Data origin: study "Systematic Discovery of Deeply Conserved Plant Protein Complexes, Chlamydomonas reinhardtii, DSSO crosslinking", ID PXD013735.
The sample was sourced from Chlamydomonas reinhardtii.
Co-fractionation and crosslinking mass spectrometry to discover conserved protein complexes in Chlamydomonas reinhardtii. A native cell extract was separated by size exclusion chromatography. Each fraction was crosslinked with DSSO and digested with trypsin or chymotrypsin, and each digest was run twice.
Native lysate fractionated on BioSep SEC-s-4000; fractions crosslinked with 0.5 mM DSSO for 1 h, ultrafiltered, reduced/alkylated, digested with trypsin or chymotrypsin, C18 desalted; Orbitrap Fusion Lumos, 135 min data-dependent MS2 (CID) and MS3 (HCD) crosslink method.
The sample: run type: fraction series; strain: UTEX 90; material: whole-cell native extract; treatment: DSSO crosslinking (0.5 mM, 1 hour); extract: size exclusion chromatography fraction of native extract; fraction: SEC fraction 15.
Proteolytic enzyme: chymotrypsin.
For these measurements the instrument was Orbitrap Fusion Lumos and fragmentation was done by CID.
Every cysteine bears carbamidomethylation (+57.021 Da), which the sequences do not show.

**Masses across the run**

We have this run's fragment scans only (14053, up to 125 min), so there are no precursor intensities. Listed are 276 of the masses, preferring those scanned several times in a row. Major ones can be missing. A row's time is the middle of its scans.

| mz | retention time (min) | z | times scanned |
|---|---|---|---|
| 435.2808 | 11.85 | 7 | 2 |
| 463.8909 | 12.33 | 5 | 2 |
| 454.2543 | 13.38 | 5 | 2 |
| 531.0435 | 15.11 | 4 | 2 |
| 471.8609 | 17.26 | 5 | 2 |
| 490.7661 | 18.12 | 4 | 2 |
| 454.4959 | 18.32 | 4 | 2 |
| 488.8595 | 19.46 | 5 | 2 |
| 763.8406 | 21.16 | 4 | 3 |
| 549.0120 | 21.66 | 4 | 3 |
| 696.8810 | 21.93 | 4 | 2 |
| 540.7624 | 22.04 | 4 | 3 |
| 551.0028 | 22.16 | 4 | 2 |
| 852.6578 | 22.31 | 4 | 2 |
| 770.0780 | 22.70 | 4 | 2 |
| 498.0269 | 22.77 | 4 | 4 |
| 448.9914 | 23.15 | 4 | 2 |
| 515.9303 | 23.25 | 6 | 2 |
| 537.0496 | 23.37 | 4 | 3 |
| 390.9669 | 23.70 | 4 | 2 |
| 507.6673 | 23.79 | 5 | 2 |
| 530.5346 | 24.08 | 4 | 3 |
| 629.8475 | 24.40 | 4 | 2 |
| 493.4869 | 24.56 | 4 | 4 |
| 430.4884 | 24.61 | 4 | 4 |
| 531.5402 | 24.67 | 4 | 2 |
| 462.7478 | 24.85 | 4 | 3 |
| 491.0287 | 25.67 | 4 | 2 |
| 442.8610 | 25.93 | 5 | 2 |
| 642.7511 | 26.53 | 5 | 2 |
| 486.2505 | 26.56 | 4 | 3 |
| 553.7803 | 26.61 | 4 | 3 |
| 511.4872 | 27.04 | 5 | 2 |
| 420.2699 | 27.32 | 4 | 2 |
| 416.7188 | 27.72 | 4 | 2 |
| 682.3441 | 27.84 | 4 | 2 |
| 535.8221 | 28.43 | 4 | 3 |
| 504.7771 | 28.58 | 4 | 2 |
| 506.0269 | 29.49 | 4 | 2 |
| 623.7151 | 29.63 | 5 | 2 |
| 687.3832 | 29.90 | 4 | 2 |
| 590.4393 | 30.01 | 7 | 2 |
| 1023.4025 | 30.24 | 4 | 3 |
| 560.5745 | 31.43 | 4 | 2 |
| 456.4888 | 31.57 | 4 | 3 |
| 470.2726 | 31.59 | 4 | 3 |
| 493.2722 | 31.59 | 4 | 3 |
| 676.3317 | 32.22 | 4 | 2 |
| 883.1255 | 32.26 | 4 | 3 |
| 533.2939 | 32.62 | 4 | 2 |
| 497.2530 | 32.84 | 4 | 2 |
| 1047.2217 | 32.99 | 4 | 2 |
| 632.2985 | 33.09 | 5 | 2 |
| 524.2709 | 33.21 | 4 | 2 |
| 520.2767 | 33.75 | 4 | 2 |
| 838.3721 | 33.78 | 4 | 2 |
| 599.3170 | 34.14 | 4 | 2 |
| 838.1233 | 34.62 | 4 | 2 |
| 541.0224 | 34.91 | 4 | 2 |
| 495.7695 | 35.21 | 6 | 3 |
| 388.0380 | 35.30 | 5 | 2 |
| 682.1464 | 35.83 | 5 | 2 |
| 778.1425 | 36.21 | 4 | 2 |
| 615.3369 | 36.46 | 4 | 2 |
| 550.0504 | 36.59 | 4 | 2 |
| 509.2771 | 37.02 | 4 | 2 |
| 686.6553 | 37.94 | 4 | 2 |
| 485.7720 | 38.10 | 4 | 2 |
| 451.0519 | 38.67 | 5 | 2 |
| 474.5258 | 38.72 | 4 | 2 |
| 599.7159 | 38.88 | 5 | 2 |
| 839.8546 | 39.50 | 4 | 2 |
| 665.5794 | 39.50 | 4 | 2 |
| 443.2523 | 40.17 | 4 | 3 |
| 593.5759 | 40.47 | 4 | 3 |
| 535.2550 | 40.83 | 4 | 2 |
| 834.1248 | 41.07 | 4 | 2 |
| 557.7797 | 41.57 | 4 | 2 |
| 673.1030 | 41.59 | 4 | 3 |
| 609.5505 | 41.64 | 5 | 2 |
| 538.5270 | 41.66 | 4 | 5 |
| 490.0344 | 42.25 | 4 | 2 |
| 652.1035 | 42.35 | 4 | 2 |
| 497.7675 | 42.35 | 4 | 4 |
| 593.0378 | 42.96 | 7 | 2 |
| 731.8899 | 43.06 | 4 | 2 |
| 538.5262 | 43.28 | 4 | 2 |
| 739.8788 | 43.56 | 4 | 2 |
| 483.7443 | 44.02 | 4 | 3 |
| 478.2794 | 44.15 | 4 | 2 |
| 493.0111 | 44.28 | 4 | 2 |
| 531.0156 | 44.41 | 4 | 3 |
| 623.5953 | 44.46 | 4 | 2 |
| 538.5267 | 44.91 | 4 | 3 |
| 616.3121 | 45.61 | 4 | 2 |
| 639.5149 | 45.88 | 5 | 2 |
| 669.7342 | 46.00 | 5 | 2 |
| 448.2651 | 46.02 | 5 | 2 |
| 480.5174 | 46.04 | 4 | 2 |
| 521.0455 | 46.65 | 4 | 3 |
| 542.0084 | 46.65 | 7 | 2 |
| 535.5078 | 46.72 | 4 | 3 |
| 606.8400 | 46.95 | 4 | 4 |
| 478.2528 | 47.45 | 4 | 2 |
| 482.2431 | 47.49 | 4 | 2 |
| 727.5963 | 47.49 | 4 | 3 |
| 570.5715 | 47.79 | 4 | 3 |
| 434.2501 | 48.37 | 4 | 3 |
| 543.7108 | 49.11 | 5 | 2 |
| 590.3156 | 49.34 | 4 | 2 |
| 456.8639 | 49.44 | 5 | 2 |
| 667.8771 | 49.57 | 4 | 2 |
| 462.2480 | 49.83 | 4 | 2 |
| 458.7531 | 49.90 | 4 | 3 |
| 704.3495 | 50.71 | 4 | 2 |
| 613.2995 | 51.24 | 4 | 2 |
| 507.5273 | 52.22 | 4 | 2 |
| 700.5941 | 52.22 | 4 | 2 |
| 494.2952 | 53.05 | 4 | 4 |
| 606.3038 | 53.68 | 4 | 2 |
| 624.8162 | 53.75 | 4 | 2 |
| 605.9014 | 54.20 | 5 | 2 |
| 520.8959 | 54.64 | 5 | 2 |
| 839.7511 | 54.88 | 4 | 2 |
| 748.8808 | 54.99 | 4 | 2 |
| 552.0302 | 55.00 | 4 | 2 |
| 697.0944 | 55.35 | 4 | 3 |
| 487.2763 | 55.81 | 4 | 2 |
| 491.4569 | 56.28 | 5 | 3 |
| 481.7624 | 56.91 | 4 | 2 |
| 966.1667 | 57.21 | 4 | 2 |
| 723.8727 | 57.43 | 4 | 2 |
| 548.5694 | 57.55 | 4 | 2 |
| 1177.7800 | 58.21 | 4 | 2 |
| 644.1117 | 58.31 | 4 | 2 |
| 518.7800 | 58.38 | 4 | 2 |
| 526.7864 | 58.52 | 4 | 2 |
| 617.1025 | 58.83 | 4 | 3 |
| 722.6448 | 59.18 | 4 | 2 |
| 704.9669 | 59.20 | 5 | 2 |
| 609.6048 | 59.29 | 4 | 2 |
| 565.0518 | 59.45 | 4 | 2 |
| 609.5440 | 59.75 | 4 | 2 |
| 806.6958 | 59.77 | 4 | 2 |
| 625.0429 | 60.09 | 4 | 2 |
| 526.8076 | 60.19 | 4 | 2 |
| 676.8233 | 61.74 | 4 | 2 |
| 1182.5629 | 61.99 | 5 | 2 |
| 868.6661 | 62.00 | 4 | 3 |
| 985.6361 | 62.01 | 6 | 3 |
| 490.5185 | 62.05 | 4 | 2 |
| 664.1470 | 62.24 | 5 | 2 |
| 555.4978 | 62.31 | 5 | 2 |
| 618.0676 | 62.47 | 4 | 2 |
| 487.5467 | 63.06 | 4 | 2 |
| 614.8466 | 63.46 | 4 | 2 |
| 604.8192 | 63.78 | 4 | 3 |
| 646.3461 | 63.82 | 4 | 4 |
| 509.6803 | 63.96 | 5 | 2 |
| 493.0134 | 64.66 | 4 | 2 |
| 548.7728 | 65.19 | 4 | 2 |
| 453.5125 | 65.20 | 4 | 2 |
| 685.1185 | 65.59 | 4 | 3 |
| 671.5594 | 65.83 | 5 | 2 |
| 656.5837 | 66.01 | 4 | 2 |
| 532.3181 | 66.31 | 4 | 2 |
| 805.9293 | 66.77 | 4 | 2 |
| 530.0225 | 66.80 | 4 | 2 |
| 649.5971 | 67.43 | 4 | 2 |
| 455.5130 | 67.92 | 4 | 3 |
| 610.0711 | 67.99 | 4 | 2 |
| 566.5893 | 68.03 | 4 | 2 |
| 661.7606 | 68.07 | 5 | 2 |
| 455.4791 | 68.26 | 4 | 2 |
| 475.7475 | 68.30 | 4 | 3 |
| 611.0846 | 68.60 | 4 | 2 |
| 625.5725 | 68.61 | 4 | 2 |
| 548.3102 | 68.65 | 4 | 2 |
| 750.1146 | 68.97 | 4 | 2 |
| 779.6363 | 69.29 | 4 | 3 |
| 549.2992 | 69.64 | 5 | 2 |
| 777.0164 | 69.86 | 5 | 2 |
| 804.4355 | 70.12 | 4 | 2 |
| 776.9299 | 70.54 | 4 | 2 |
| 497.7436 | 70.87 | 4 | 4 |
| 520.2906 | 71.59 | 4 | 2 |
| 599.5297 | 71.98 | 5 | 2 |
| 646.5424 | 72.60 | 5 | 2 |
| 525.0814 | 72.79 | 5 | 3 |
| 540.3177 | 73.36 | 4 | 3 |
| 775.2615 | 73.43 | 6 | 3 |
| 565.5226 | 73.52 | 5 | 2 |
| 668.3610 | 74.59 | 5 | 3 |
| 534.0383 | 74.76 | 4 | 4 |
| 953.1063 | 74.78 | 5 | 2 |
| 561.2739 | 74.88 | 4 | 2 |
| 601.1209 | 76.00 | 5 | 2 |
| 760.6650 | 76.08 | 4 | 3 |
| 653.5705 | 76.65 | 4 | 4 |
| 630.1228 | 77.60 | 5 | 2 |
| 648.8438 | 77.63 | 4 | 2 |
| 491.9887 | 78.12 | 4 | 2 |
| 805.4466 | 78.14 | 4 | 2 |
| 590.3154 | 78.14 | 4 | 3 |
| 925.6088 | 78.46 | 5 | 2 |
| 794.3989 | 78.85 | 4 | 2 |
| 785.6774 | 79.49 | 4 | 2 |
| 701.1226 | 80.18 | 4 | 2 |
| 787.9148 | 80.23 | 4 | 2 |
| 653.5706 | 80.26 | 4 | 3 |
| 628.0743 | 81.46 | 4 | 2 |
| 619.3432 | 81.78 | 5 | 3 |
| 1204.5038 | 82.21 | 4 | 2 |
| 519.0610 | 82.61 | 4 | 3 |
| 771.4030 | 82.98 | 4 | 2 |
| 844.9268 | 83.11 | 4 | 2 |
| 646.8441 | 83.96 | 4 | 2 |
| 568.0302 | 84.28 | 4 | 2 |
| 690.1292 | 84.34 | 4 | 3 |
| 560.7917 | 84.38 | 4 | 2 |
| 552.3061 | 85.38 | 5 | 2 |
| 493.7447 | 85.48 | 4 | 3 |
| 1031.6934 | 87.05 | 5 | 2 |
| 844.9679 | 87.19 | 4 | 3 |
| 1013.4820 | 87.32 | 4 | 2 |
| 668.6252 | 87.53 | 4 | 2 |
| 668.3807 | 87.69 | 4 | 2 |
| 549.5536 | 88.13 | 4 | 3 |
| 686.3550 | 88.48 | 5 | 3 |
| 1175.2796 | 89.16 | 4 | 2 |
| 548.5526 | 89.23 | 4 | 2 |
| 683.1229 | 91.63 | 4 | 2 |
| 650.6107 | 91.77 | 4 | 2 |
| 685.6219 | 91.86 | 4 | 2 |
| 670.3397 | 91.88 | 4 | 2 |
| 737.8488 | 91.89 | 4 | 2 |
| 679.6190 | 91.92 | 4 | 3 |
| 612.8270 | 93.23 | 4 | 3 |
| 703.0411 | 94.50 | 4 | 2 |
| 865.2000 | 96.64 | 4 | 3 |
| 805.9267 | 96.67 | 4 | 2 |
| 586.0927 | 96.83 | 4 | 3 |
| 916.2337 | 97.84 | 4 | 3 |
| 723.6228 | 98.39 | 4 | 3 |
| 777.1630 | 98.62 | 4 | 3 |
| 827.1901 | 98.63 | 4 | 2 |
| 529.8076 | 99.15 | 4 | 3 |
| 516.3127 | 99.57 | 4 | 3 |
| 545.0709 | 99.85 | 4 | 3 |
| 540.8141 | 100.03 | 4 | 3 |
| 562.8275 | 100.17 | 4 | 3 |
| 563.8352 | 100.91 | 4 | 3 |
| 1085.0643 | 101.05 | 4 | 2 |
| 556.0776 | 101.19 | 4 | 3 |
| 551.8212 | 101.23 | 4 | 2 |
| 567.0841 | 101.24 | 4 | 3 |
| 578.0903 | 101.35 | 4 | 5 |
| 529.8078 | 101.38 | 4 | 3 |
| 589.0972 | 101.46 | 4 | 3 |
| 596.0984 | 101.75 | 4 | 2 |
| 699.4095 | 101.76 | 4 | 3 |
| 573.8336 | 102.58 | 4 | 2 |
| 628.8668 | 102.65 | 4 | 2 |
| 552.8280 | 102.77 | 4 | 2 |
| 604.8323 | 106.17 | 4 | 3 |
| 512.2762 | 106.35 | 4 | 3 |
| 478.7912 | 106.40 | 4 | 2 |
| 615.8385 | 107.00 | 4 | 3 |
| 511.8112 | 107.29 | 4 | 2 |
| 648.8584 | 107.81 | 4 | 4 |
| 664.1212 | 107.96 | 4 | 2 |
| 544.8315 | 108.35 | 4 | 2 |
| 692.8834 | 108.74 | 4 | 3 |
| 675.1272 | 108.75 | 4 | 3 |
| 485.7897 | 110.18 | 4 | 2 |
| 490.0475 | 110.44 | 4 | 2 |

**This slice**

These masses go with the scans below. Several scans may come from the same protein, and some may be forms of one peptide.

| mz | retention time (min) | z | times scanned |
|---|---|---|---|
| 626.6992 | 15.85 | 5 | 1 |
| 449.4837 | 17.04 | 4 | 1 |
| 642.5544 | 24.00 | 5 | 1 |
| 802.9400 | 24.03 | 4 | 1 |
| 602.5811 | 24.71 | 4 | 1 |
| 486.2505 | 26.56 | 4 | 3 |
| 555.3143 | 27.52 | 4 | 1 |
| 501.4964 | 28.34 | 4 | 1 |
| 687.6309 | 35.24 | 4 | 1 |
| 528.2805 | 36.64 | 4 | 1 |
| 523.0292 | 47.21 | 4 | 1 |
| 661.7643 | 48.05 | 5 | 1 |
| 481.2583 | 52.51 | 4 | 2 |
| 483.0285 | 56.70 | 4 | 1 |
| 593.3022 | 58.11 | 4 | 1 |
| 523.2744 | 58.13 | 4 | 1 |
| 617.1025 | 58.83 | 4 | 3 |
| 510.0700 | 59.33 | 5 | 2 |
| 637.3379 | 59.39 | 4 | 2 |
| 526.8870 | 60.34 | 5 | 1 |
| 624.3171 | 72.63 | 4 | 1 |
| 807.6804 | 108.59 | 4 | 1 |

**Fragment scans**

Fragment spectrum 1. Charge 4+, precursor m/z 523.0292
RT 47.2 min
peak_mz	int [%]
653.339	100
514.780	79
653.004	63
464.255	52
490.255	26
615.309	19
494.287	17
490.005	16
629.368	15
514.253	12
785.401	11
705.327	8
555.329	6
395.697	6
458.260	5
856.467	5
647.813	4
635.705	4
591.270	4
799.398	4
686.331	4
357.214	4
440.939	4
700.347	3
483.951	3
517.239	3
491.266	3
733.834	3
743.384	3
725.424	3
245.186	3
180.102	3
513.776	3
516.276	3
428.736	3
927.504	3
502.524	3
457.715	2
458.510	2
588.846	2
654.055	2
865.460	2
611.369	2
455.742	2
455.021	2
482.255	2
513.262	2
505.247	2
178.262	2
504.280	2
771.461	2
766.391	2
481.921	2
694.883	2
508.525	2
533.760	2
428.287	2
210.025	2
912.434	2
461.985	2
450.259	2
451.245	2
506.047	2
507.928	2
Possible sequences: no confident match

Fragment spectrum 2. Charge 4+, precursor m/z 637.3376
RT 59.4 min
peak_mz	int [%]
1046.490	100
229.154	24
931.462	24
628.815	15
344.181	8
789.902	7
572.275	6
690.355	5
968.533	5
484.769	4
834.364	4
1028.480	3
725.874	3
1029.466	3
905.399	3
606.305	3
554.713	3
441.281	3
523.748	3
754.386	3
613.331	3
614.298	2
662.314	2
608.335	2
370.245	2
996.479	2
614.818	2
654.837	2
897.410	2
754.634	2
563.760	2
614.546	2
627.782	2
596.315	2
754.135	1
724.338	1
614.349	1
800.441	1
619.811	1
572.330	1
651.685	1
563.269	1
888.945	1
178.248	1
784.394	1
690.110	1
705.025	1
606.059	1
Possible sequences:
1) RHSVDELRDTVAAQPADLHIRF (confidence 0.90)
Peak identities:
y8^2 484.769
y4 572.330
y16^3 608.335
b11^2 654.837
b12^2 690.355
b6 724.338
b13^2 725.874
b14^2 789.902
y6 800.441
b17^2 931.462
y8 968.533

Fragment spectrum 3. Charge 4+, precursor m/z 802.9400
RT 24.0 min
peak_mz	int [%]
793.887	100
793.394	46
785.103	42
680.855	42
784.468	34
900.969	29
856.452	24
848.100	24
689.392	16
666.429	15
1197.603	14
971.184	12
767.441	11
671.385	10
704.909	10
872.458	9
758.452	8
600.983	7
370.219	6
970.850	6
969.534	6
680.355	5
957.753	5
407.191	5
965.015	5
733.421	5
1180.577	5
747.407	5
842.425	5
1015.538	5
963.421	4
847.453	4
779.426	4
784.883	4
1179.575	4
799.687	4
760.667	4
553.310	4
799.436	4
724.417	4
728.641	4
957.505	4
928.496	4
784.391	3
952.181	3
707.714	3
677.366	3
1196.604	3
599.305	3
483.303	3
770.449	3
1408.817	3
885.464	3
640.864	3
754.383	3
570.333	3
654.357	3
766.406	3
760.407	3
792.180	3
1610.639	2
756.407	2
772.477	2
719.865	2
Possible sequences:
1) GLKGAKDADLPITKGPQTTGENGKGGSVRSRL (confidence 0.90)
Peak identities:
y18^3 600.983
b13^2 640.864
y20^3 677.366
b14^2 704.909
b15-18^2 724.417
b15^2 733.421
y22^3 747.407
y23^3 785.103
b9 856.452
y17^2 872.458
y26^3 885.464
y18^2 900.969
y19^2 965.015
b10 969.534
y29^3 970.850
y29^3 M+1 971.184
y20^2 1015.538
b14 1408.817

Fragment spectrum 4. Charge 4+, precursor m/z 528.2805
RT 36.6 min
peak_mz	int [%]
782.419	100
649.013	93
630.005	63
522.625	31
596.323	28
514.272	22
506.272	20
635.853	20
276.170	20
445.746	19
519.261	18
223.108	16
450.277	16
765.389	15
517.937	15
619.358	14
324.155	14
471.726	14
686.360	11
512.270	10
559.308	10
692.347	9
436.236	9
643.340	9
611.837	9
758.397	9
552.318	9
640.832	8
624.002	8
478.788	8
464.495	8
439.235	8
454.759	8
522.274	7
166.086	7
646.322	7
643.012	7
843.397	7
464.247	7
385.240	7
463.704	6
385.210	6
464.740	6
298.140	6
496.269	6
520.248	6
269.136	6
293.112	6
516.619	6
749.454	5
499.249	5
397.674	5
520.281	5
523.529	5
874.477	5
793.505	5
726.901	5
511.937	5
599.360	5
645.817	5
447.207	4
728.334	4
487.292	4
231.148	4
Possible sequences:
1) KITTDPEERTTVKSSITGF (confidence 0.50)
2) FGLLGPNGAGKTTTINMLTGF (confidence 0.35)
Different peptides fit this precursor.
Peak identities (best match):
y1 166.086
y2 223.108
y3 324.155
y10-17^2 512.270
y14^3 517.937
b5 559.308
b16^3 596.323
b17^3 630.005
b18^3 649.013
b12^2 686.360

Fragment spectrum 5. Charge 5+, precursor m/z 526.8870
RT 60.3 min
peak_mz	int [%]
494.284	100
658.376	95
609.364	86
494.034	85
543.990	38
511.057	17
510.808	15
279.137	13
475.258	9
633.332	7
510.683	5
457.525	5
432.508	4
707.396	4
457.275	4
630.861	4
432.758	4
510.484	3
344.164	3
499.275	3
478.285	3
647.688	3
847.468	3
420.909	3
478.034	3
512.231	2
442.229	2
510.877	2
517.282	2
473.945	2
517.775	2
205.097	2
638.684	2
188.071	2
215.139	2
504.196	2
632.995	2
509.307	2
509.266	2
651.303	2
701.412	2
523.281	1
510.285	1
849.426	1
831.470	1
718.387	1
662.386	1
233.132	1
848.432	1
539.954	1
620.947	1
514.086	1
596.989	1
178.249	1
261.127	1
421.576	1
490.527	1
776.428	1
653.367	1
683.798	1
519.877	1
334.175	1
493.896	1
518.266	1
Possible sequences: unassigned

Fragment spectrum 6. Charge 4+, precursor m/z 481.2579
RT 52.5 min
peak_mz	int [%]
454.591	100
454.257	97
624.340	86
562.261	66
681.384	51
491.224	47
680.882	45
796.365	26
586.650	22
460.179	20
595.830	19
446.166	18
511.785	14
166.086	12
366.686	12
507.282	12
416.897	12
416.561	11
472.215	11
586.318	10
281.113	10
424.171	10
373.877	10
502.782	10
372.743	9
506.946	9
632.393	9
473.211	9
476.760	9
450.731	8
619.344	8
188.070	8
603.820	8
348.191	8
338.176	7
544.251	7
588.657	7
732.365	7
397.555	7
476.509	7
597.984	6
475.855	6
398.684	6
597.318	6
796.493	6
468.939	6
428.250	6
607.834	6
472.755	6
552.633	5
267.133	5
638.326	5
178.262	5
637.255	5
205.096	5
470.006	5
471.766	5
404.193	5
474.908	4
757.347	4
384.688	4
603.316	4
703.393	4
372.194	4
Possible sequences:
1) ASKHEVVASLPAGLASHTF (confidence 0.99)
Peak identities:
y1 166.086
y2 267.133
y6^2 338.176
y7^2 366.686
b11^3 373.877
b12^3 397.555
y3 404.193
b13^3 416.561
b13^3 M+1 416.897
y9^2 450.731
b14^3 454.257
b14^3 M+1 454.591
y4-18 473.211
p-18^4 476.760
y4 491.224
b10-18^2 502.782
b16^3 506.946
b16^3 M+1 507.282
b10^2 511.785
y5-18 544.251
b17^3 552.633
y5 562.261
y17^3 588.657
b12^2 595.830
b13^2 624.340
b14^2 680.882
b14^2 M+1 681.384
y7 732.365

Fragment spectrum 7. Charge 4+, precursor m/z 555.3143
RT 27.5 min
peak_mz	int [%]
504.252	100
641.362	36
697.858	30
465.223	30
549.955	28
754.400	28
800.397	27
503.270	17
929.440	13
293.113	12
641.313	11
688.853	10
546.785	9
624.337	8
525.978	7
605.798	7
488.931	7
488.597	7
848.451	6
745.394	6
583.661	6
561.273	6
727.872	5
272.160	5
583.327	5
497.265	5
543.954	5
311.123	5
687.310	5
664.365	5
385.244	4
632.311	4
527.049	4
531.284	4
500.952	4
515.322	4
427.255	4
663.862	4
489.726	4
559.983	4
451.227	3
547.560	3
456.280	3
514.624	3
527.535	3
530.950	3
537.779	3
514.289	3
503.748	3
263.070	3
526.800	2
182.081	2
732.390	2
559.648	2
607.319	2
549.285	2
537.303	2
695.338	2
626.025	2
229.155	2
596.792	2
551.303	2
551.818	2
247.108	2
Possible sequences: unknown

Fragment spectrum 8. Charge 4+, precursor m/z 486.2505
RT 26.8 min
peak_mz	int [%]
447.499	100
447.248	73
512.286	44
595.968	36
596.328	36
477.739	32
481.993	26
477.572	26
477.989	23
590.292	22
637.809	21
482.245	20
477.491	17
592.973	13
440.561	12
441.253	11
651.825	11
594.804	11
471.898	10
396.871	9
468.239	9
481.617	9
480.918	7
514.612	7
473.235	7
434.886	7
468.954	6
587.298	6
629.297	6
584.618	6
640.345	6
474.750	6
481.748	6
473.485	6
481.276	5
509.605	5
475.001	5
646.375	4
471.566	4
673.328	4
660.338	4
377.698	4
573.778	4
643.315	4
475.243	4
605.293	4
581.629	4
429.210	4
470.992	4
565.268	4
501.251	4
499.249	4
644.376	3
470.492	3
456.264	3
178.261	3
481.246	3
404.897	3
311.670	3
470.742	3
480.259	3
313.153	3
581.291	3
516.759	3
Possible sequences:
1) GVDEKKRYPDNQAKFF (confidence 0.99)
Peak identities:
y2 313.153
y6^2 377.698
b10^3 396.871
b11^3 434.886
y3 441.253
b12^3 477.572
p-18^4 481.748
p-17^4 481.993
p-17^4 M+1 482.245
b13^3 501.251
y4 512.286
y12^3 514.612
y9^2 565.268
b15^3 592.973
b10^2 594.804
y14^3 595.968
y5 640.345
y10^2 643.315
b11^2 651.825

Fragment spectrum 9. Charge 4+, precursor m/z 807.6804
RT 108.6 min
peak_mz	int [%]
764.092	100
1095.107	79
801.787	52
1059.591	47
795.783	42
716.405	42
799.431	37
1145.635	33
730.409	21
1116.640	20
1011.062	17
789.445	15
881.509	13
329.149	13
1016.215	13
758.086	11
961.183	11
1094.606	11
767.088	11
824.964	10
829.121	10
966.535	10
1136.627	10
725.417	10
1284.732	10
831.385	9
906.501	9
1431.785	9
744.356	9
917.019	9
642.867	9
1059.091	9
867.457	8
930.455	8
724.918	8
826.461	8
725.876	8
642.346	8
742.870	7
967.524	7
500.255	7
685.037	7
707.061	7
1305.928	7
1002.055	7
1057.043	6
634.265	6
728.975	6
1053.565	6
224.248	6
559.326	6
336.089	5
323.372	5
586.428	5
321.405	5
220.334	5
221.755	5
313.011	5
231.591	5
Possible sequences:
1) APVPVSANLGPLPAFPSPASSIQVVSGSASIFY (confidence 0.90)
Peak identities:
y2 329.149
y7 744.356
y8 831.385
b10 906.501
y9 930.455
b12 1116.640
b14 1284.732
b15 1431.785

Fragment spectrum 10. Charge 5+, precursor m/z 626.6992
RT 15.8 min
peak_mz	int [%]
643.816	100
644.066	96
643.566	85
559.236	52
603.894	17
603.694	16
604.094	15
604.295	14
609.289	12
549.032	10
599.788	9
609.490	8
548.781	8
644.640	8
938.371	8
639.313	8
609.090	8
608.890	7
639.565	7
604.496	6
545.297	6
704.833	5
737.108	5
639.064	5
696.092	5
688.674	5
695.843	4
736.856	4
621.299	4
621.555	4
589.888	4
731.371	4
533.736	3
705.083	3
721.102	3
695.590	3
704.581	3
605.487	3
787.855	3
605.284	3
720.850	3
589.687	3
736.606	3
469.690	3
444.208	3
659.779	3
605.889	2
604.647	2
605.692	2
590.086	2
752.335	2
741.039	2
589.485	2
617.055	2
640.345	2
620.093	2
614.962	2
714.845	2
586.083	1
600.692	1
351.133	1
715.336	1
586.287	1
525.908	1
Possible sequences:
1) DAKEDARLSPDAASKAGKHDKPSKCDTCA (confidence 0.90)
Peak identities:
y3 351.133
b4 444.208
y8^2 469.690
y9^2 533.736
b5 559.236
y27^5 589.485
y27^5 M+1 589.687
y27^5 M+2 589.888
y27^5 M+3 590.086
b11^2 599.788
y28^5 603.694
y28^5 M+1 603.894
y28^5 M+2 604.094
y28^5 M+3 604.295
b18^3 604.647
y18^3 644.640
y11^2 659.779
b20^3 688.674
y20^3 715.336
b21^3 731.371
y13^2 752.335
y14^2 787.855
y8 938.371

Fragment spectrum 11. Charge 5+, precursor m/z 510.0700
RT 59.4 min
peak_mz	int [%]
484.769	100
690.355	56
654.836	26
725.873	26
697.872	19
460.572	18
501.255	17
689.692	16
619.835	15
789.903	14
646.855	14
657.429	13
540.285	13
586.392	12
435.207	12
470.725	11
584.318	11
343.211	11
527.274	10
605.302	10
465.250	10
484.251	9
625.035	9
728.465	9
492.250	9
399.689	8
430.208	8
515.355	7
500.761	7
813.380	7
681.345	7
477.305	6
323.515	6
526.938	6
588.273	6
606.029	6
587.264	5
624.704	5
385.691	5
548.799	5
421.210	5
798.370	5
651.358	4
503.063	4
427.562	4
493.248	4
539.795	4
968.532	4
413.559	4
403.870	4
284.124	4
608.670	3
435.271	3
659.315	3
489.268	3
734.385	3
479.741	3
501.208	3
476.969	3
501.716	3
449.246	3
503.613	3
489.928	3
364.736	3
Same neutral mass as scan 2, at another charge and at about the same time. Recurring here: scan 2's b11^2, b12^2, b13^2, b14^2, y8 and y8^2.
Possible sequences:
1) RHSVDELRDTVAAQPADLHIRF (confidence 0.90)
Peak identities:
int(PAD) 284.124
y8^3 323.515
y5^2 343.211
b10^3 403.870
y11^3 413.559
y3 435.271
b12^3 460.572
b13^3 484.251
y8^2 484.769
b14^3 526.938
b14^3 M+1 527.274
y9-18^2 539.795
y9-17^2 540.285
y9^2 548.799
y10^2 584.318
b10^2 605.302
y11^2 619.835
b11^2 654.836
b12-18^2 681.345
y18^3 689.692
b12^2 690.355
b13^2 725.873
b14^2 789.903
y8 968.532

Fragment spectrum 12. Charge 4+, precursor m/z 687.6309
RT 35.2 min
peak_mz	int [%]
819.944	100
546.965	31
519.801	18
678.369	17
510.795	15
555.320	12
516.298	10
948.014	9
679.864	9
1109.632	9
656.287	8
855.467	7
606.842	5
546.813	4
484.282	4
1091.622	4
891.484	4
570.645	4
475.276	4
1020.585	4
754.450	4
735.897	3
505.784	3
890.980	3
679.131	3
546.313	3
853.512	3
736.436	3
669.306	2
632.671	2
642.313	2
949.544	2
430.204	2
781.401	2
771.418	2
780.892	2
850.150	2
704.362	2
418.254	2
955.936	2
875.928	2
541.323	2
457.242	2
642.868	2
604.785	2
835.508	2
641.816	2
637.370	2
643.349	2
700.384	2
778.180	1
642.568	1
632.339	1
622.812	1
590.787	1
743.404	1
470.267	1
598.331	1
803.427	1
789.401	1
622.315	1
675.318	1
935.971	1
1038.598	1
Possible sequences:
1) EAVKVQVVNAAPAADKPKQVSEAERL (confidence 0.90)
Peak identities:
b8-18^2 418.254
y8-18^2 457.242
y4-18 470.267
b9-18^2 475.276
b9^2 484.282
b10-18^2 510.795
b10^2 519.801
b11-18^2 546.313
b11-17^2 546.813
y15^3 546.965
b11^2 555.320
y16^3 570.645
y18^3 632.339
y18^3 M+1 632.671
b6-18 637.370
y11^2 642.868
y12^2 700.384
y6 704.362
y13^2 735.897
b7-18 736.436
b7 754.450
y14^2 771.418
y7 803.427
y15^2 819.944
b8-18 835.508
b8 853.512
y16^2 855.467
y17^2 890.980
y17^2 M+1 891.484
y18^2 948.014
b9-18 949.544
b10-18 1020.585
b10 1038.598
b11-18 1091.622
b11 1109.632

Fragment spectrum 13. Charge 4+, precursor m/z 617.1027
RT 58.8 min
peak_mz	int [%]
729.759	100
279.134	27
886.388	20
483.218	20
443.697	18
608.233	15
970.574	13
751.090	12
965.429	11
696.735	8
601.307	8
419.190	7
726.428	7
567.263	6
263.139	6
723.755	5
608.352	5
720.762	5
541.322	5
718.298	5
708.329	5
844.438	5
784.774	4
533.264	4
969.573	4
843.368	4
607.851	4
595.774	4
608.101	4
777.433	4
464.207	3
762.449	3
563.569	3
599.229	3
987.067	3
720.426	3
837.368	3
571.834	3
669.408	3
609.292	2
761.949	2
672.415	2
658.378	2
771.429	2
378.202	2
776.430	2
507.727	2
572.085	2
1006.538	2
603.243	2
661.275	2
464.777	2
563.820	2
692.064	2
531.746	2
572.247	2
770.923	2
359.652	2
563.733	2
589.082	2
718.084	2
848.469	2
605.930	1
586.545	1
Possible sequences:
1) ITSAKEVDVANGARKAIIIHVPY (confidence 0.90)
Peak identities:
y2 279.134
y3 378.202
y15^3 541.322
y21^4 563.569
y21^4 M+1 563.820
y12^2 669.408
b20^3 696.735
y13^2 726.428
b21^3 729.759
y21^3 751.090
y14^2 761.949
y14^2 M+1 762.449
b15^2 770.923
b15^2 M+1 771.429
y22^3 784.774
b8 844.438

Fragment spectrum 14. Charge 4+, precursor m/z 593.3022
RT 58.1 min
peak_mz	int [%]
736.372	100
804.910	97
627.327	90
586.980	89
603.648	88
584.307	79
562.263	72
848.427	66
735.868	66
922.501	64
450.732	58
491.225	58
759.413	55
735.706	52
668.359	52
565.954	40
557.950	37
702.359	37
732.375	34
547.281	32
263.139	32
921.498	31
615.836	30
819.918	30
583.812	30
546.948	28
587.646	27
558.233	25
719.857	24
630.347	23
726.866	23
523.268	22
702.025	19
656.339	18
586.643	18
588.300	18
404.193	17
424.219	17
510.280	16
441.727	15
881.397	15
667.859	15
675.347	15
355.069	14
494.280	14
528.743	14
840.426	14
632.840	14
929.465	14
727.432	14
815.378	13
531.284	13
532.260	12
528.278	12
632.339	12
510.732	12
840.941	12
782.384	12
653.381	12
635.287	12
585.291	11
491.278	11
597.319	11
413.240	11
Compared with scan 6, this peptide measures about 448.18 Da heavier. Recurring here: that scan's y3, y4, y5, y7 and y9^2. Shifted by that mass, divided by the ion's charge: scan 6's b10^2 to 735.868 (b14^2 here), b11^3 to 523.268 (b15^3 here), b12^2 to 819.918 (b16^2 here), b12^3 to 546.948 (b16^3 here), b13^2 to 848.427 (b17^2 here).
Possible sequences:
1) GNNYASKHEVVASLPAGLASHTF (confidence 0.90)
Peak identities:
y3 404.193
y9-18^2 441.727
y9^2 450.732
y4 491.225
b15^3 523.268
b16^3 546.948
b16^3 M+1 547.281
y5 562.263
b17^3 565.954
b18^3 603.648
b19^3 627.327
b20^3 656.339
y6 675.347
b21^3 702.025
b21^3 M+1 702.359
b14-18^2 726.866
y7 732.375
b22^3 735.706
b14^2 735.868
b14^2 M+1 736.372
b16^2 819.918
b17^2 848.427

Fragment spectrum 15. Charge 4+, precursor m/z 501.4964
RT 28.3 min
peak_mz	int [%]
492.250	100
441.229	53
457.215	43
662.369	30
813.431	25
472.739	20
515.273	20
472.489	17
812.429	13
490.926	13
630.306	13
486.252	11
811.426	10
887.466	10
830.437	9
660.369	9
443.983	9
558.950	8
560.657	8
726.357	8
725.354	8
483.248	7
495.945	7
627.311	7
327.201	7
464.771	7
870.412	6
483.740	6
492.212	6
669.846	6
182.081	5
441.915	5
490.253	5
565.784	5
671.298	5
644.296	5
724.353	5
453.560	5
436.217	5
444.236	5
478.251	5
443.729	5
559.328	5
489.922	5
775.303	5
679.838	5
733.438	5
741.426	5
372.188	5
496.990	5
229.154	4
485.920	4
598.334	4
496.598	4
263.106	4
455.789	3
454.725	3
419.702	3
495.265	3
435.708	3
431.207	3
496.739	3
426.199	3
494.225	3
Possible sequences:
1) DDREKVEDEAATKPRGW at M+1 (confidence 0.90)
Peak identities:
b6^2 372.188
y15^4 443.729
y15^4 M+1 443.983
y15^4 M+2 444.236
y12^3 453.560
y16^4 472.489
y16^4 M+1 472.739
b8^2 494.225
p-18^4 496.739
p-17^4 496.990
y4 515.273
y10^2 565.784
y11^2 630.306
b5 644.296
b12-18^2 671.298
y12^2 679.838
b6-18 725.354
b6-18 M+1 726.357

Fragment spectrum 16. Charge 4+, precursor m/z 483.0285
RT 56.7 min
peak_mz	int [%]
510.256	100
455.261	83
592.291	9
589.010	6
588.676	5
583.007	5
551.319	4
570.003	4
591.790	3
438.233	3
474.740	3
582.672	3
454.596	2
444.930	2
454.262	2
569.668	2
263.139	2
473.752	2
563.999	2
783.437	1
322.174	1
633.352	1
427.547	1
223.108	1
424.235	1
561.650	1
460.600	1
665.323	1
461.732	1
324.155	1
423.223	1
Possible sequences:
1) VADRRVIVPGDSLKVTGF (confidence 0.90)
Peak identities:
y2 223.108
y3 324.155
y4 423.223
b4-18 424.235
y5 551.319
b16^3 569.668
b16^3 M+1 570.003
b17^3 588.676
b17^3 M+1 589.010
b12^2 633.352

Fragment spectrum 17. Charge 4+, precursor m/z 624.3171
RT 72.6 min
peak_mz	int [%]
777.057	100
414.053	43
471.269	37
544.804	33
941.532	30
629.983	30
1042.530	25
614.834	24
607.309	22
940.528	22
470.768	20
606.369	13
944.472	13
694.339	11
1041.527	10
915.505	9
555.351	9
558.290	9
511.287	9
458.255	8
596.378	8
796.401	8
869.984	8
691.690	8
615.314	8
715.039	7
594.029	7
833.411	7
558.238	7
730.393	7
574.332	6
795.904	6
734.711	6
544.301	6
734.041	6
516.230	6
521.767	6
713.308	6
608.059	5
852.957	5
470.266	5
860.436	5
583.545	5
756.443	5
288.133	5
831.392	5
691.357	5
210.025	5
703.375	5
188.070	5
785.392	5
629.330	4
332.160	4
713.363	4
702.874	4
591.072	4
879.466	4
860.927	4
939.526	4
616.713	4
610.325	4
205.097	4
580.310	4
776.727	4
Possible sequences:
1) SKDYIPAEDAAQAARKGIWAGEF (confidence 0.90)
Peak identities:
b5 607.309
b18^3 629.330
y18^3 629.983
b19^3 691.357
b19^3 M+1 691.690
y13^2 702.874
y13^2 M+1 703.375
b20^3 715.039
b21^3 734.041
b22^3 777.057
b15-18^2 785.392
y15^2 795.904
y15^2 M+1 796.401
y18^2 944.472

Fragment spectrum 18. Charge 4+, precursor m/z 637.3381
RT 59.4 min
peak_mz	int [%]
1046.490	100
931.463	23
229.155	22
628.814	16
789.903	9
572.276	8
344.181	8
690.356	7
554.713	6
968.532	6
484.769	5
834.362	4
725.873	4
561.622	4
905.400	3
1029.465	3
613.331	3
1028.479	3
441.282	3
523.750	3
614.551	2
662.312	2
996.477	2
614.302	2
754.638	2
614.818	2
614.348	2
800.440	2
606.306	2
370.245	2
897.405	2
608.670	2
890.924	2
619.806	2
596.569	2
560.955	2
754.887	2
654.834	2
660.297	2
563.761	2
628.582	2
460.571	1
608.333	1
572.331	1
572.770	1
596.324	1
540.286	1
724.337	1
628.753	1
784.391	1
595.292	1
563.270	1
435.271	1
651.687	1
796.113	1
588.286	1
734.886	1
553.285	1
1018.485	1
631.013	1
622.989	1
The same precursor as scan 2 and at about the same time. Shared peaks include that scan's b13^2, b14^2, b17^2, y4, y6, y8, y8^2 and y16^3.
Possible sequences:
1) RHSVDELRDTVAAQPADLHIRF (confidence 0.90)
Peak identities:
y3 435.271
b12^3 460.571
y8^2 484.769
y9-17^2 540.286
y4 572.331
b5 595.292
y16^3 608.333
y16^3 M+1 608.670
b11^2 654.834
b12^2 690.356
b6 724.337
b13^2 725.873
b14^2 789.903
y6 800.440
b17^2 931.463
y8 968.532

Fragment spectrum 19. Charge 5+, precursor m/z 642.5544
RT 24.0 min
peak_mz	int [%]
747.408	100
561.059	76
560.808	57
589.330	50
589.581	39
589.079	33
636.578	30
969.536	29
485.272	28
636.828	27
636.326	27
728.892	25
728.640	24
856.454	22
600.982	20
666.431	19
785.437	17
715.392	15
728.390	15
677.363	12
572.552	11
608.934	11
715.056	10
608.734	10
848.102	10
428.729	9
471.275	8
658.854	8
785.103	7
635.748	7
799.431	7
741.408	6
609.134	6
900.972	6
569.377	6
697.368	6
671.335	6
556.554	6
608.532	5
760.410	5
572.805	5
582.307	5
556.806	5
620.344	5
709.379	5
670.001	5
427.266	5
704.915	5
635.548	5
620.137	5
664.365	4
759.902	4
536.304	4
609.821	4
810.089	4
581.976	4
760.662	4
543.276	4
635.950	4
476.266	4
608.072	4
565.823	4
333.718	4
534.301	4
The same neutral mass as scan 3, in a different charge state and at about the same time. Recurring here: scan 3's b9, b10, b14^2, y18^2, y18^3, y20^3, y22^3 and y23^3.
Possible sequences:
1) GLKGAKDADLPITKGPQTTGENGKGGSVRSRL (confidence 0.90)
Peak identities:
b5 427.266
b9^2 428.729
b10-18^2 476.266
b10^2 485.272
y11^2 565.823
y17^3 581.976
y17^3 M+1 582.307
y18^3 600.982
y30^5 608.532
y30^5 M+1 608.734
y30^5 M+2 608.934
y30^5 M+3 609.134
y13^2 658.854
y20^3 677.363
b14^2 704.915
y14^2 709.379
y21^3 715.056
y21^3 M+1 715.392
y22^3 747.408
y15^2 759.902
y15^2 M+1 760.410
y23^3 785.103
y23^3 M+1 785.437
b9 856.454
y18^2 900.972
b10 969.536

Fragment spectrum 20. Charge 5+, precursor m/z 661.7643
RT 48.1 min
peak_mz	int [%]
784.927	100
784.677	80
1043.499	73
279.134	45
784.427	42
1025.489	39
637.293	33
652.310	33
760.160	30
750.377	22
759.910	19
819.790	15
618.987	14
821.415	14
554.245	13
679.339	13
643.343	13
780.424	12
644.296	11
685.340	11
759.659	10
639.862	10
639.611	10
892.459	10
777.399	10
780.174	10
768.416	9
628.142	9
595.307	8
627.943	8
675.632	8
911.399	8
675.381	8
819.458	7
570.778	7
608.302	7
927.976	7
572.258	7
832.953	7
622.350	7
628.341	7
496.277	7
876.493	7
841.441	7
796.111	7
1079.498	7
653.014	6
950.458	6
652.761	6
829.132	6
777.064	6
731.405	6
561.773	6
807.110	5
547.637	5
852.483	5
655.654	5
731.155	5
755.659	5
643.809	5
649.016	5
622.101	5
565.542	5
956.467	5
Possible sequences:
1) GIVDEETKKKQRLDKFKPLTEAAAEKANF (confidence 0.60)
Peak identities:
b14^3 547.637
y5 608.302
y6 679.339
y7 750.377
y8 821.415
y15^2 832.953
b22^3 852.483
b15-17^2 876.493
y9 950.458

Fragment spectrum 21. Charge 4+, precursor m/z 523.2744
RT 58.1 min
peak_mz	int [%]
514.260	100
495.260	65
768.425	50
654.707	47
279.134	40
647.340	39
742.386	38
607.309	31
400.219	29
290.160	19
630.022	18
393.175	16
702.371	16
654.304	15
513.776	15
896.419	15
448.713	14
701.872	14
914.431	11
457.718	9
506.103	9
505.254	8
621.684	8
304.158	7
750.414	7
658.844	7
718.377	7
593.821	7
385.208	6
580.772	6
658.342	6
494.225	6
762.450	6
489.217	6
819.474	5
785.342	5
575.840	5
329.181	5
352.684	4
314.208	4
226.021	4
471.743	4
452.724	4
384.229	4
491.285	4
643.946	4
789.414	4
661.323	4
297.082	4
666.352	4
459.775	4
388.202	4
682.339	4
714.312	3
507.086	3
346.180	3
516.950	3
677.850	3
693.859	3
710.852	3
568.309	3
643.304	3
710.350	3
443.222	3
Compared with scan 17, this peptide measures about 404.17 Da lighter. The peaks in common include that scan's b5. Shifted by that mass, divided by the ion's charge: that scan's y15^2 to 593.821 (y11^2 here), y18^2 to 742.386 (y14^2 here), y18^3 to 495.260 (y14^3 here).
Possible sequences:
1) SKDYIPAEDAAQAARKGIW (confidence 0.90)
Peak identities:
b5^2 304.158
b6^2 352.684
b7^2 388.202
b8^2 452.724
b4 494.225
y14^3 495.260
y11^2 593.821
b5 607.309
y12^2 658.342
y12^2 M+1 658.844
y13^2 693.859
y14^2 742.386

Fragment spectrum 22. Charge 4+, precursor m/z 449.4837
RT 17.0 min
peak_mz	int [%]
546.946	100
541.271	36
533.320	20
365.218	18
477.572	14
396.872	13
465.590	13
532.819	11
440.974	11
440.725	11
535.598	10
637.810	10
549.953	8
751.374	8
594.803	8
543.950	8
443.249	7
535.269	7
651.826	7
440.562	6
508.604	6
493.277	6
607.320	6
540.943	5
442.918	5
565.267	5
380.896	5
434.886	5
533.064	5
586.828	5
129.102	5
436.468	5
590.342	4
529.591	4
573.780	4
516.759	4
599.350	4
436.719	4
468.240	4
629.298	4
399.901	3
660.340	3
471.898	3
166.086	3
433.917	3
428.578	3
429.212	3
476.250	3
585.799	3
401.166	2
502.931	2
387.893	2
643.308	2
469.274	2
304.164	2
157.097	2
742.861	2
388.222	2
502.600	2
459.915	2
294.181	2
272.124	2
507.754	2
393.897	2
Relative to scan 8, this peptide measures about 147.07 Da lighter. The peaks in common include that scan's b10^2, b10^3, b11^2, b11^3 and b12^3. Shifted by that mass, divided by the ion's charge: that scan's b15^3 to 543.950 (b14^3 here), y2 to 166.086 (y1 here), y3 to 294.181 (y2 here), y4 to 365.218 (y3 here), y5 to 493.277 (y4 here).
Possible sequences:
1) GVDEKKRYPDNQAKF (confidence 0.99)
Peak identities:
a2 129.102
b2 157.097
y1 166.086
b3 272.124
y2 294.181
y5^2 304.164
y3 365.218
b10^3 396.872
b4 401.166
b11^3 434.886
y11^3 465.590
y4-17 476.250
b12^3 477.572
y4 493.277
y12^3 508.604
b14^3 543.950
y13^3 546.946
b10-18^2 585.799
b10^2 594.803
y5 607.320
b11-17^2 643.308
b11^2 651.826
b13-17^2 742.861
b13^2 751.374

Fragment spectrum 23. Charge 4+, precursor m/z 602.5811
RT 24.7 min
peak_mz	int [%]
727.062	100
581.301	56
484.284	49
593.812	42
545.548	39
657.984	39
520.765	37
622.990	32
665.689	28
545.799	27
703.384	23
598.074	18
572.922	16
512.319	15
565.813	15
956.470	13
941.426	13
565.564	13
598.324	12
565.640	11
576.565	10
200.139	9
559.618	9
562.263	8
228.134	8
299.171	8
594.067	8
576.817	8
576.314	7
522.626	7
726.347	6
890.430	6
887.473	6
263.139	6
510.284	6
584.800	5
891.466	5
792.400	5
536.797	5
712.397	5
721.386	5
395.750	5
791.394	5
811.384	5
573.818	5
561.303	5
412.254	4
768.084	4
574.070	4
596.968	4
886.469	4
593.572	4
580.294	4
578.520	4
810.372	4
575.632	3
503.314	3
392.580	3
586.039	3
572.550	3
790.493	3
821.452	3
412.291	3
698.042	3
Possible sequences:
1) NIALKGDEDFEAKRKARAARF at M+1 (confidence 0.90)
Peak identities:
a2 200.139
b2 228.134
b3 299.171
b4 412.254
y12^3 484.284
y13^3 522.626
y19^4 545.548
y19^4 M+1 545.799
y14^3 565.640
y20^4 573.818
y20^4 M+1 574.070
p-17^4 598.074
p-17^4 M+1 598.324
y16^3 622.990
y17^3 665.689
y18^3 703.384
b7 712.397
y19^3 727.062
b9 956.470

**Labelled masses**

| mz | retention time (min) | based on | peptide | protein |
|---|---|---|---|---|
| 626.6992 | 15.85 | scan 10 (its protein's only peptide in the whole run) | DAKEDARLSPDAASKAGKHDKPSKCDTCA | Uncharacterized protein (A0A2K3CVL2) (rests on one peptide) |
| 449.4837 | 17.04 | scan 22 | GVDEKKRYPDNQAKF | PSAH |
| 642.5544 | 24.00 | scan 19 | GLKGAKDADLPITKGPQTTGENGKGGSVRSRL | PSAH |
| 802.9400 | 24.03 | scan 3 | GLKGAKDADLPITKGPQTTGENGKGGSVRSRL | PSAH |
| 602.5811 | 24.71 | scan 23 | NIALKGDEDFEAKRKARAARF at M+1 | Uncharacterized protein (A8IDY8) |
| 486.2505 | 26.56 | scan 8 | GVDEKKRYPDNQAKFF | PSAH |
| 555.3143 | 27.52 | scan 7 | unknown | - |
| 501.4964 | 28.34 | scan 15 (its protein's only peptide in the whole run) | DDREKVEDEAATKPRGW at M+1 | Calnexin (A0A2K3DLR9) (rests on one peptide) |
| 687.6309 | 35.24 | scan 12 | EAVKVQVVNAAPAADKPKQVSEAERL | Uncharacterized protein (A8IDY8) |
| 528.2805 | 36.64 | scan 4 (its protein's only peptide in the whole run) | KITTDPEERTTVKSSITGF (uncertain) | Cyanobacterial aminoacyl-tRNA synthetase CAAD domain-containing protein (A8JHG4), if the peptide is right (rests on one peptide) |
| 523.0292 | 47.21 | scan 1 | unknown | - |
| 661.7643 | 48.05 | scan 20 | GIVDEETKKKQRLDKFKPLTEAAAEKANF (uncertain) | Uncharacterized protein (A8IDY8), if the peptide is right |
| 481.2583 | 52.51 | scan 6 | ASKHEVVASLPAGLASHTF | Alpha-2-macroglobulin domain-containing protein (A0A2K3CVV5) |
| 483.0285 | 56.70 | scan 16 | VADRRVIVPGDSLKVTGF | Alpha-2-macroglobulin domain-containing protein (A0A2K3CVV5) |
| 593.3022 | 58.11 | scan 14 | GNNYASKHEVVASLPAGLASHTF | Alpha-2-macroglobulin domain-containing protein (A0A2K3CVV5) |
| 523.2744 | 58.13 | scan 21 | SKDYIPAEDAAQAARKGIW | TNase-like domain-containing protein (A0A2K3E7W0) |
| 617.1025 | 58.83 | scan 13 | ITSAKEVDVANGARKAIIIHVPY | 40S ribosomal protein S7 (A8JGI9) |
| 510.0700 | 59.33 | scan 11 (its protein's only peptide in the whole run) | RHSVDELRDTVAAQPADLHIRF | DUF1421 domain-containing protein (A0A2K3D123) (rests on one peptide) |
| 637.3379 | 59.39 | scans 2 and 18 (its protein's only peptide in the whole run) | RHSVDELRDTVAAQPADLHIRF | DUF1421 domain-containing protein (A0A2K3D123) (rests on one peptide) |
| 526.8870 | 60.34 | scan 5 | unknown | - |
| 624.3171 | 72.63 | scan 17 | SKDYIPAEDAAQAARKGIWAGEF | TNase-like domain-containing protein (A0A2K3E7W0) |
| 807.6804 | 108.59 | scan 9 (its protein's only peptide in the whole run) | APVPVSANLGPLPAFPSPASSIQVVSGSASIFY | Pherophorin domain-containing protein (A0A2K3DL05) (rests on one peptide) |

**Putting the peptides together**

- Scans 3, 8, 19 and 22: 3 peptides of Photosystem I reaction center subunit VI, chloroplastic (PSAH, P13352). These scans cover residues 55-70 and 99-130 of its 130 residues.
- Scans 6, 14 and 16: 3 peptides of Alpha-2-macroglobulin domain-containing protein (CHLRE_16g677205v5, A0A2K3CVV5). These scans cover residues 681-698 and 1172-1194 of its 2326 residues.
- Scans 12 and 23: 2 peptides of Uncharacterized protein (CHLRE_03g176100v5, A8IDY8). These scans cover residues 115-140 and 230-250 of its 254 residues. Scan 20 may belong here too.
- Scans 17 and 21: 2 peptides of TNase-like domain-containing protein (CHLRE_01g048150v5, A0A2K3E7W0). These scans cover residues 170-192 of its 290 residues.